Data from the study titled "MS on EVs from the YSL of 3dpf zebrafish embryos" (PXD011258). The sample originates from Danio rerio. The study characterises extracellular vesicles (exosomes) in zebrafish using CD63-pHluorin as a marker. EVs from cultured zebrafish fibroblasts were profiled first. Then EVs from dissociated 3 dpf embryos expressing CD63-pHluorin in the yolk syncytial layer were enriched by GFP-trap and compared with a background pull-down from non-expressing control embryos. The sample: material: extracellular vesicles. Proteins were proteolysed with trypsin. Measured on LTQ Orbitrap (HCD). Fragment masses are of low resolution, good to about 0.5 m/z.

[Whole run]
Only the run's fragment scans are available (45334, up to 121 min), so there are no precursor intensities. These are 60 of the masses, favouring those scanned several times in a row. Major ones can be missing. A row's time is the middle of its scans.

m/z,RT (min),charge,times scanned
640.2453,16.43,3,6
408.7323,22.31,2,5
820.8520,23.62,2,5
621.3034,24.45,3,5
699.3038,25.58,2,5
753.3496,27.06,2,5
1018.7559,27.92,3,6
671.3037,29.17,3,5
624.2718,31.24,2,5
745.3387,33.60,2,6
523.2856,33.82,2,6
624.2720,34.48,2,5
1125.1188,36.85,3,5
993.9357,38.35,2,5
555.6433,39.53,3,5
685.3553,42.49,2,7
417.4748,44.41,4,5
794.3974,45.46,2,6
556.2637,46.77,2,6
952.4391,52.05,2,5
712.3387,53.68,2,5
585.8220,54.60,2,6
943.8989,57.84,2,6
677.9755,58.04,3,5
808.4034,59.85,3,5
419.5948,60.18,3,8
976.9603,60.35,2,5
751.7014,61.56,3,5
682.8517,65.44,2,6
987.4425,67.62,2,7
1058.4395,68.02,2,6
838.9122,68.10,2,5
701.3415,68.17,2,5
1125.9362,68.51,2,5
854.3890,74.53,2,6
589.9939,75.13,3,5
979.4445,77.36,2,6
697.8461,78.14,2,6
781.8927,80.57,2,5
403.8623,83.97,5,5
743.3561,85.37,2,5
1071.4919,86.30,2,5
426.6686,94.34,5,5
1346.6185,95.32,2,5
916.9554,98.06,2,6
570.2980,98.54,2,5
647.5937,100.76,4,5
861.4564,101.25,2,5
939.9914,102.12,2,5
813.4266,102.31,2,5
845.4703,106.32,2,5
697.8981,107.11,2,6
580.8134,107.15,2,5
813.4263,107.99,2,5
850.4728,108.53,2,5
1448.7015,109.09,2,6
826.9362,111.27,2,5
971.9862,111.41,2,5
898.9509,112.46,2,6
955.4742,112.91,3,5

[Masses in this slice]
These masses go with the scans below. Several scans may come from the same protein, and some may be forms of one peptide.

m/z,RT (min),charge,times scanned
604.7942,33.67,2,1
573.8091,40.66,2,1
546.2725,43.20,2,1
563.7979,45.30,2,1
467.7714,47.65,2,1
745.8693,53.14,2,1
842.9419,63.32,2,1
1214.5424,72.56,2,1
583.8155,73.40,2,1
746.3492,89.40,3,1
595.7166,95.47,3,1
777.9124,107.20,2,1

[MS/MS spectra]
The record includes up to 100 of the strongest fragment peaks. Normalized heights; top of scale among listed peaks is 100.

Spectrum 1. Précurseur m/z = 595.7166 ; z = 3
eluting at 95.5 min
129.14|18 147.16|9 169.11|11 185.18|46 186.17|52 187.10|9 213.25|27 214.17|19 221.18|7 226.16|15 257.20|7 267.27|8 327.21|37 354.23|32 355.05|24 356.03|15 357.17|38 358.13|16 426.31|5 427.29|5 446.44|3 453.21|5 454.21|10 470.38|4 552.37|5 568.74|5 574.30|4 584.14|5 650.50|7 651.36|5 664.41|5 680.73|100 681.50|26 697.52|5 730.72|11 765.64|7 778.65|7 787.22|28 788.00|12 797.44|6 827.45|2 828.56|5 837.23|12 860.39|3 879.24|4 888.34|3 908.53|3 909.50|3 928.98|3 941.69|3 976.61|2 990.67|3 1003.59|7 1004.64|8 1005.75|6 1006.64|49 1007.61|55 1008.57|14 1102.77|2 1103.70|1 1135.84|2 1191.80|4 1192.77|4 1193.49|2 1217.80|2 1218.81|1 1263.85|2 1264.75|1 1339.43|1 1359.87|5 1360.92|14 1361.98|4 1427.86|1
Leading candidate: IVNVPAGKPIVLNIPIK (prob. 0.99)
Source protein: Titin isoform X1 (ttn.2, A0AC58GHF7)
Peak assignments: [(129.14, "y1-H2O"), (147.16, "y1"), (185.18, "a2"), (213.25, "b2"), (327.21, "b3"), (357.17, "y3"), (426.31, "b4"), (454.21, "y13+++"), (470.38, "y4"), (680.73, "y13++"), (697.52, "y6"), (787.22, "y15++"), (1006.64, "y9"), (1191.80, "y11"), (1359.87, "y13")]

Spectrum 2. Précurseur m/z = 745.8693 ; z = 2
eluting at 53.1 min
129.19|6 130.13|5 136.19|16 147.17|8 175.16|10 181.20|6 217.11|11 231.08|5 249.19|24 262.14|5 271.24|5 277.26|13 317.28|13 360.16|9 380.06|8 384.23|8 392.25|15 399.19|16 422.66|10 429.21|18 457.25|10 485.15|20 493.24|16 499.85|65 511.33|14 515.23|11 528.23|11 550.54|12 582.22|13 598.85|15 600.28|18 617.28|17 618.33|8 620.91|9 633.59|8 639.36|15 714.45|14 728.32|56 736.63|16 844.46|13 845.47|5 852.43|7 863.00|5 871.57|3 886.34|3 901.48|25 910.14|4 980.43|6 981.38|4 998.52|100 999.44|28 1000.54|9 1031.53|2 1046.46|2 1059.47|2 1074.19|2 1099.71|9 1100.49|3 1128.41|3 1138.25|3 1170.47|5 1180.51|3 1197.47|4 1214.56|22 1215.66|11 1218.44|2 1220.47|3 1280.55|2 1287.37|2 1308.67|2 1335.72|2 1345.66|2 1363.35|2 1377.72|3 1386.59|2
Leading candidate: IYDTPGPC(+57.02)GAVNVK (prob. 0.99)
Source protein: Titin isoform X1 (ttn.2, A0AC58GHF7)
Peak assignments: [(129.19, "y1-H2O"), (136.19, "Imm-Y"), (147.17, "y1"), (249.19, "a2"), (277.26, "b2"), (360.16, "y3"), (392.25, "b3"), (422.66, "y8++"), (493.24, "b4"), (499.85, "y10++"), (550.54, "y11++"), (598.85, "y12-H2O++"), (844.46, "y8"), (845.47, "y8 isotope"), (886.34, "b8-H2O"), (901.48, "y9"), (980.43, "y10-H2O"), (981.38, "y10-H2O isotope"), (998.52, "y10"), (999.44, "y10 isotope"), (1099.71, "y11"), (1214.56, "y12"), (1215.66, "y12 isotope"), (1377.72, "y13")]

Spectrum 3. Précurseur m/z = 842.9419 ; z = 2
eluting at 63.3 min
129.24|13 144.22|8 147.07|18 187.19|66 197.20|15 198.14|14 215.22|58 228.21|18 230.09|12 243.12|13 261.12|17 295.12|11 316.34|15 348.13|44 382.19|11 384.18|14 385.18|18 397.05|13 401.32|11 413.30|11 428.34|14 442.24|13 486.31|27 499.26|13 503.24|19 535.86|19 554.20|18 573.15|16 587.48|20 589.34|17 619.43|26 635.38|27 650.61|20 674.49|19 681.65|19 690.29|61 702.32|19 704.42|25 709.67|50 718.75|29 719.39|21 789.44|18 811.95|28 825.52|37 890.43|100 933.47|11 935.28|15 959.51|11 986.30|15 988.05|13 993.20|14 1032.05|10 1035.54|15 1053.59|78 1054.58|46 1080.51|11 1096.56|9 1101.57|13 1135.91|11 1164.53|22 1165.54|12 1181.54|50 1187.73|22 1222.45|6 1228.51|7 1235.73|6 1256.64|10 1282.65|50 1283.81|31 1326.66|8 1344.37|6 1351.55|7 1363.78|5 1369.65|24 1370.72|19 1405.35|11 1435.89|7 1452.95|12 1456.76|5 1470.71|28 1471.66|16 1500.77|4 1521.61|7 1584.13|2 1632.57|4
Leading candidate: TLTSTQYTVTGLASNK (prob. 0.99)
Source protein: Titin isoform X1 (ttn.2, A0AC58GHF7)
Peak assignments: [(147.07, "y1"), (187.19, "a2"), (215.22, "b2"), (243.12, "y2-H2O"), (261.12, "y2"), (348.13, "y3"), (385.18, "b4-H2O"), (486.31, "b5-H2O"), (589.34, "y6"), (690.29, "y7"), (789.44, "y8"), (890.43, "y9"), (1035.54, "y10-H2O"), (1053.59, "y10"), (1054.58, "y10 isotope"), (1096.56, "b10"), (1164.53, "y11-NH3"), (1165.54, "y11-NH3 isotope"), (1181.54, "y11"), (1282.65, "y12"), (1283.81, "y12 isotope"), (1351.55, "y13-H2O"), (1369.65, "y13"), (1370.72, "y13 isotope"), (1470.71, "y14"), (1471.66, "y14 isotope"), (1521.61, "b15-NH3")]

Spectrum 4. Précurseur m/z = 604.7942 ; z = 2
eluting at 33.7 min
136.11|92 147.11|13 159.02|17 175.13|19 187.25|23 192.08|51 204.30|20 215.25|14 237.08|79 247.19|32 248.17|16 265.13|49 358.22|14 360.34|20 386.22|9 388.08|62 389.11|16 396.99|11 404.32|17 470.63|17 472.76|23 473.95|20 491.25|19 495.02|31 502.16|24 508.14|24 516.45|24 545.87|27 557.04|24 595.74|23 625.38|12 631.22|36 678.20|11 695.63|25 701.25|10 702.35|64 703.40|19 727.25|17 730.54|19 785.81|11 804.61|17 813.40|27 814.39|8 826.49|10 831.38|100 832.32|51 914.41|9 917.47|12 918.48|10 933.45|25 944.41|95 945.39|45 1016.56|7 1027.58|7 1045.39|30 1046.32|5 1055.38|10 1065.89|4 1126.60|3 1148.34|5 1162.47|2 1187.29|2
Leading candidate: YTIEAENPSGK (prob. 0.99)
Source protein: Titin isoform X1 (ttn.2, A0AC58GHF7)
Peak assignments: [(147.11, "y1"), (204.30, "y2"), (237.08, "a2"), (247.19, "b2-H2O"), (265.13, "b2"), (388.08, "y4"), (389.11, "y4 isotope"), (472.76, "y9++"), (502.16, "y5"), (595.74, "precursor-H2O++"), (631.22, "y6"), (702.35, "y7"), (703.40, "y7 isotope"), (813.40, "y8-H2O"), (831.38, "y8"), (832.32, "y8 isotope"), (944.41, "y9"), (945.39, "y9 isotope"), (1027.58, "y10-H2O"), (1045.39, "y10 or b10-NH3")]

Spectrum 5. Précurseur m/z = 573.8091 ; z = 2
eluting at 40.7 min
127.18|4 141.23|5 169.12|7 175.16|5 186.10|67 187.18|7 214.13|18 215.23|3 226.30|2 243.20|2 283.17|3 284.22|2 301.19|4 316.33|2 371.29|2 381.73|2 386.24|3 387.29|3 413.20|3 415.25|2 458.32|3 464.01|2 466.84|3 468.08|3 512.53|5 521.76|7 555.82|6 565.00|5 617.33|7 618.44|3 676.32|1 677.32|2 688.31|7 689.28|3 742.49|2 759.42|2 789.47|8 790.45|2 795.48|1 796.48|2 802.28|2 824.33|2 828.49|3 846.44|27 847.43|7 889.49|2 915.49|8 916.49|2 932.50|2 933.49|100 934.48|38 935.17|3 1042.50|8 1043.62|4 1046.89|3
Leading candidate: NVSGTATEVIR (prob. 0.99)
Source protein: Titin isoform X1 (ttn.2, A0AC58GHF7)
Peak assignments: [(175.16, "y1"), (186.10, "a2"), (214.13, "b2"), (283.17, "b3-H2O"), (301.19, "b3"), (387.29, "y3"), (565.00, "precursor-H2O++"), (617.33, "y5"), (618.44, "y5 isotope"), (688.31, "y6"), (689.28, "y6 isotope"), (789.47, "y7"), (790.45, "y7 isotope"), (828.49, "y8-H2O"), (846.44, "y8"), (847.43, "y8 isotope"), (915.49, "y9-H2O"), (933.49, "y9"), (934.48, "y9 isotope")]

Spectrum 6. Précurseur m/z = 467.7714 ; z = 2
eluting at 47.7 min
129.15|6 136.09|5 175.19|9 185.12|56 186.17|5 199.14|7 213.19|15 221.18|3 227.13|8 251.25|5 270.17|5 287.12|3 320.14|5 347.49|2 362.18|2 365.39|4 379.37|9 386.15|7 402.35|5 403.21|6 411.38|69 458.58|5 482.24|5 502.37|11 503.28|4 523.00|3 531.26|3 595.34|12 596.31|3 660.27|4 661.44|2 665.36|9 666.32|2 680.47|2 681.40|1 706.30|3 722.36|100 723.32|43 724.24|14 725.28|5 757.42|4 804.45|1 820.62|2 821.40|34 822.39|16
Leading candidate: IVGYVVER (prob. 0.99)
Source protein: Titin isoform X1 (ttn.2, A0AC58GHF7)
Peak assignments: [(136.09, "Imm-Y"), (175.19, "y1"), (185.12, "a2"), (213.19, "b2"), (270.17, "b3"), (287.12, "y2-NH3"), (386.15, "y3-NH3"), (403.21, "y3"), (411.38, "y7++"), (502.37, "y4"), (503.28, "y4 isotope"), (665.36, "y5"), (666.32, "y5 isotope"), (722.36, "y6"), (723.32, "y6 isotope"), (804.45, "y7-NH3"), (821.40, "y7"), (822.39, "y7 isotope")]

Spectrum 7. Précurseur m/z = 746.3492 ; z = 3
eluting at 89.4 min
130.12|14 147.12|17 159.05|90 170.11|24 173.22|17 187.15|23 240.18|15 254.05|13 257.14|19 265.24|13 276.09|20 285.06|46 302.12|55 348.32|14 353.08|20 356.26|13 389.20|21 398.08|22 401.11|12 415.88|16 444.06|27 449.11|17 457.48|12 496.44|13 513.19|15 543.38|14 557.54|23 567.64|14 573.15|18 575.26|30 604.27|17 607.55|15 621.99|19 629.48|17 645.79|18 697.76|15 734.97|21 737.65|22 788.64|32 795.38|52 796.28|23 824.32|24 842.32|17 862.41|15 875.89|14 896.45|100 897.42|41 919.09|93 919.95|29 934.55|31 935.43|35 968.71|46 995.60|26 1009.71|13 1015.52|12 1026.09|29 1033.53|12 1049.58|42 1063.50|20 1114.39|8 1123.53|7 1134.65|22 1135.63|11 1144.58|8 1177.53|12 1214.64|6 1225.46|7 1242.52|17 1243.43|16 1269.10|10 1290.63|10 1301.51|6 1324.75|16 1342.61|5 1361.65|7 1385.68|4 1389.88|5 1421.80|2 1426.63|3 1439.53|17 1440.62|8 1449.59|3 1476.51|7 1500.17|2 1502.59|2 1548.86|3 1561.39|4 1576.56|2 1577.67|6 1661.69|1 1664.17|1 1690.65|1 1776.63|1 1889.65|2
Leading candidate: WDVPYHDGGSQVTGYWIEK (prob. 0.99)
Source protein: Titin isoform X1 (ttn.2, A0AC58GHF7)
Peak assignments: [(130.12, "y1-NH3"), (147.12, "y1"), (159.05, "Imm-W"), (276.09, "y2"), (302.12, "b2"), (389.20, "y3"), (401.11, "b3"), (457.48, "b7++"), (575.26, "y4"), (621.99, "b11++"), (788.64, "y14++"), (795.38, "y6"), (796.28, "y6 isotope"), (896.45, "y7"), (897.42, "y7 isotope"), (919.09, "y16++"), (968.71, "y17++"), (995.60, "y8"), (1026.09, "y18++"), (1114.39, "b10"), (1123.53, "y9"), (1225.46, "b11-NH3"), (1242.52, "b11"), (1243.43, "b11 isotope"), (1324.75, "y12"), (1421.80, "y13-H2O"), (1439.53, "y13"), (1440.62, "y13 isotope")]

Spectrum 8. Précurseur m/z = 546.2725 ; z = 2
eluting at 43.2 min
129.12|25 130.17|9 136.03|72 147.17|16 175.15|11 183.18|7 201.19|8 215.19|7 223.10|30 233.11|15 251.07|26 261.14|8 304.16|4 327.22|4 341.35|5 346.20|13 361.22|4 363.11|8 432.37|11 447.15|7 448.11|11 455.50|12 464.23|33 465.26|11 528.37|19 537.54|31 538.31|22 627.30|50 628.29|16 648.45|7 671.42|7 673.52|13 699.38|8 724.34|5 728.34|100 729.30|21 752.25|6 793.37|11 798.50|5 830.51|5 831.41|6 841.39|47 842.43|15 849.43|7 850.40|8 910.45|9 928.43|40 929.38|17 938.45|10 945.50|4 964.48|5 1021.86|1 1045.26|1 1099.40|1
Leading candidate: YSLTYTSTR (prob. 0.99)
Source protein: Titin isoform X1 (ttn.2, A0AC58GHF7)
Peak assignments: [(175.15, "y1"), (223.10, "a2"), (233.11, "b2-H2O"), (251.07, "b2"), (346.20, "b3-H2O or y3-NH3"), (363.11, "y3"), (464.23, "y4"), (537.54, "precursor-H2O++"), (627.30, "y5"), (628.29, "b5"), (728.34, "y6"), (798.50, "b7-H2O"), (841.39, "y7"), (842.43, "y7 isotope"), (910.45, "y8-H2O"), (928.43, "y8"), (929.38, "y8 isotope")]

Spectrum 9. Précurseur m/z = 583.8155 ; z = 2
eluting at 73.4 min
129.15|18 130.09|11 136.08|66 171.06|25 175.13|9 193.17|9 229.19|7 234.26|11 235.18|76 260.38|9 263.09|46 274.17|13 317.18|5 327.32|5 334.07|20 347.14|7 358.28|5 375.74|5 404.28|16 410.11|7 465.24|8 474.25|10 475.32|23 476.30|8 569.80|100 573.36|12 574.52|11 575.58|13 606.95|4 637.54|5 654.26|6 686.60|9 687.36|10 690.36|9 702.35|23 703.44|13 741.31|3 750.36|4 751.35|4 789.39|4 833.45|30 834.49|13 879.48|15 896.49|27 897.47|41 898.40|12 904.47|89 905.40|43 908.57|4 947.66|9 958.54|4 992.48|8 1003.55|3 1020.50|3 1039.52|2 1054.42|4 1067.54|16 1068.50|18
Leading candidate: VYAMNIAGLSK (prob. 0.99)
Source protein: Titin isoform X1 (ttn.2, A0AC58GHF7)
Peak assignments: [(129.15, "y1-H2O"), (136.08, "Imm-Y"), (229.19, "y5-H2O++"), (234.26, "y2"), (235.18, "a2"), (263.09, "b2"), (334.07, "b3"), (347.14, "y3"), (404.28, "y4"), (465.24, "b4"), (475.32, "y5"), (476.30, "y5 isotope"), (702.35, "y7"), (703.44, "y7 isotope"), (833.45, "y8"), (834.49, "y8 isotope"), (904.47, "y9"), (905.40, "y9 isotope"), (992.48, "a10"), (1003.55, "b10-NH3"), (1020.50, "b10"), (1067.54, "y10")]

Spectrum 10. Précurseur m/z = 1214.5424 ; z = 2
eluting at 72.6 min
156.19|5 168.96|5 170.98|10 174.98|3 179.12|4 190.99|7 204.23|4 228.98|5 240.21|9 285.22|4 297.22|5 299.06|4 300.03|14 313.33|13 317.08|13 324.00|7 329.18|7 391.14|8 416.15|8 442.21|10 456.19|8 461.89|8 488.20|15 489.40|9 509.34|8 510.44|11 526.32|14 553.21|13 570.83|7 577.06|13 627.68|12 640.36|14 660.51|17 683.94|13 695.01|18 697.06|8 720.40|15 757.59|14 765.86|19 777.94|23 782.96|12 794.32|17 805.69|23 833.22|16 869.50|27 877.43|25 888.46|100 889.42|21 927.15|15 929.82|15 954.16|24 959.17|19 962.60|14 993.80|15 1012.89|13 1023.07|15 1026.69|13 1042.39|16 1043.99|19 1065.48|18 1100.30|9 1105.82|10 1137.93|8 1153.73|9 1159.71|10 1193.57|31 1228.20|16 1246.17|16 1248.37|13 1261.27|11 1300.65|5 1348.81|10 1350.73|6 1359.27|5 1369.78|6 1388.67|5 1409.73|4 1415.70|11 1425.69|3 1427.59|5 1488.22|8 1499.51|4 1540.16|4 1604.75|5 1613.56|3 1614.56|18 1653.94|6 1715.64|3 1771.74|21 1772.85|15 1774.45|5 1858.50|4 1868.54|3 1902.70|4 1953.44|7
Leading candidate: VAAVNAMGTGEFSEGSMETAPSER (prob. 0.90)
Source protein: Titin isoform X1 (ttn.2, A0AC58GHF7)
Peak assignments: [(170.98, "b2"), (174.98, "y1"), (313.33, "a4"), (391.14, "y3"), (488.20, "y4"), (509.34, "b6-NH3"), (526.32, "b6"), (640.36, "b7-NH3"), (660.51, "y6"), (1193.57, "y11"), (1409.73, "y13-H2O"), (1427.59, "y13"), (1613.56, "y15"), (1771.74, "y17"), (1772.85, "y17 isotope"), (1902.70, "y18")]

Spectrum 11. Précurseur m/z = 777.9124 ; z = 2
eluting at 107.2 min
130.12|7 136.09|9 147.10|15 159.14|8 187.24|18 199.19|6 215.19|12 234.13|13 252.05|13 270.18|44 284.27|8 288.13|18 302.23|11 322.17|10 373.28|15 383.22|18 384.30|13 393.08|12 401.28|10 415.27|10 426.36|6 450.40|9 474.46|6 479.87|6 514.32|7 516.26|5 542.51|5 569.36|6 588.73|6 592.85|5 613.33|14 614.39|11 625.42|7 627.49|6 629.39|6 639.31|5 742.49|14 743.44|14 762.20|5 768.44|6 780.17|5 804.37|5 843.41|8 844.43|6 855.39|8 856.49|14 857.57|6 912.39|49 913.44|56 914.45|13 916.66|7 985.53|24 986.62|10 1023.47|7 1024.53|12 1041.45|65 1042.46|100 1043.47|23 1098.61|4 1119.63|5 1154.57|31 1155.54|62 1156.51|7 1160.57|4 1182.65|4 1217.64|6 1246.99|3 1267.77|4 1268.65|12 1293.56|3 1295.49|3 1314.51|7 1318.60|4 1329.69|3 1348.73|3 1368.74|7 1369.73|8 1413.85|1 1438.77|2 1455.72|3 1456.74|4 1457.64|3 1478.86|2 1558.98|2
Leading candidate: VSTLIEGLEYQFR (prob. 0.99)
Source protein: Titin isoform X1 (ttn.2, A0AC58GHF7)
Peak assignments: [(136.09, "Imm-Y"), (159.14, "a2"), (187.24, "b2"), (270.18, "b3-H2O"), (288.13, "b3"), (322.17, "y2"), (373.28, "a4"), (383.22, "b4-H2O"), (401.28, "b4"), (450.40, "y3"), (514.32, "b5"), (613.33, "y4"), (742.49, "y5"), (855.39, "y6"), (912.39, "y7"), (1023.47, "y8-H2O"), (1024.53, "y8-NH3"), (1041.45, "y8"), (1154.57, "y9"), (1267.77, "y10"), (1368.74, "y11"), (1438.77, "y12-NH3"), (1455.72, "y12")]

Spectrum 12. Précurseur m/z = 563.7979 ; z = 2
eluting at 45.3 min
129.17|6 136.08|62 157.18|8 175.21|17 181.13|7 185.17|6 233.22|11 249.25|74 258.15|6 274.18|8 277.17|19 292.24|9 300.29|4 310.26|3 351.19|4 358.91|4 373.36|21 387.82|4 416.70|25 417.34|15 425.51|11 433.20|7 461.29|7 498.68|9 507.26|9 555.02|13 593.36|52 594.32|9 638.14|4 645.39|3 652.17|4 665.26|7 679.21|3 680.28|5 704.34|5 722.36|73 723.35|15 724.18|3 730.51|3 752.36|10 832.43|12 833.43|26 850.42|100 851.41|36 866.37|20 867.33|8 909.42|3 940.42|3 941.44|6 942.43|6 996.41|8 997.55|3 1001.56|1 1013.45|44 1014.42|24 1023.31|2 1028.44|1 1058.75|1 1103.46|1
Leading candidate: IYQEGYVVR (prob. 0.99)
Source protein: Titin isoform X1 (ttn.2, A0AC58GHF7)
Peak assignments: [(136.08, "Imm-Y"), (157.18, "y1-H2O"), (175.21, "y1"), (249.25, "a2"), (274.18, "y2"), (277.17, "b2"), (373.36, "y3"), (416.70, "y7-H2O++"), (507.26, "y8++"), (555.02, "precursor-H2O++"), (593.36, "y5"), (594.32, "y5 isotope"), (704.34, "y6-H2O"), (722.36, "y6"), (723.35, "y6 isotope"), (832.43, "y7-H2O"), (833.43, "y7-NH3"), (850.42, "y7"), (851.41, "y7 isotope"), (996.41, "y8-NH3"), (997.55, "y8-NH3 isotope"), (1013.45, "y8"), (1014.42, "y8 isotope")]

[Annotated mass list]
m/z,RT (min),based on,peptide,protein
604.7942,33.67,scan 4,YTIEAENPSGK,ttn.2
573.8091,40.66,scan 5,NVSGTATEVIR,ttn.2
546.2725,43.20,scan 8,YSLTYTSTR,ttn.2
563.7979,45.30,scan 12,IYQEGYVVR,ttn.2
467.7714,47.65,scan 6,IVGYVVER,ttn.2
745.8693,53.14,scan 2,IYDTPGPC(+57.02)GAVNVK,ttn.2
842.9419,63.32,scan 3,TLTSTQYTVTGLASNK,ttn.2
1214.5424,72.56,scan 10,VAAVNAMGTGEFSEGSMETAPSER,ttn.2
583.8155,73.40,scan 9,VYAMNIAGLSK,ttn.2
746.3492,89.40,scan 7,WDVPYHDGGSQVTGYWIEK,ttn.2
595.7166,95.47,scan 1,IVNVPAGKPIVLNIPIK,ttn.2
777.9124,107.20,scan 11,VSTLIEGLEYQFR,ttn.2

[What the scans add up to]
- Scans 1, 2, 3, 4, 5, 6, 7, 8, 9, 10, 11 and 12: 12 peptides of Titin isoform X1 (ttn.2, A0AC58GHF7). These scans cover residues 27556-27574, 27597-27620, 27665-27672, 27789-27797, 28091-28106, 28112-28135, 28210-28220, 28229-28242, 28442-28458, 28511-28521 and 28837-28845 of its 31820 residues.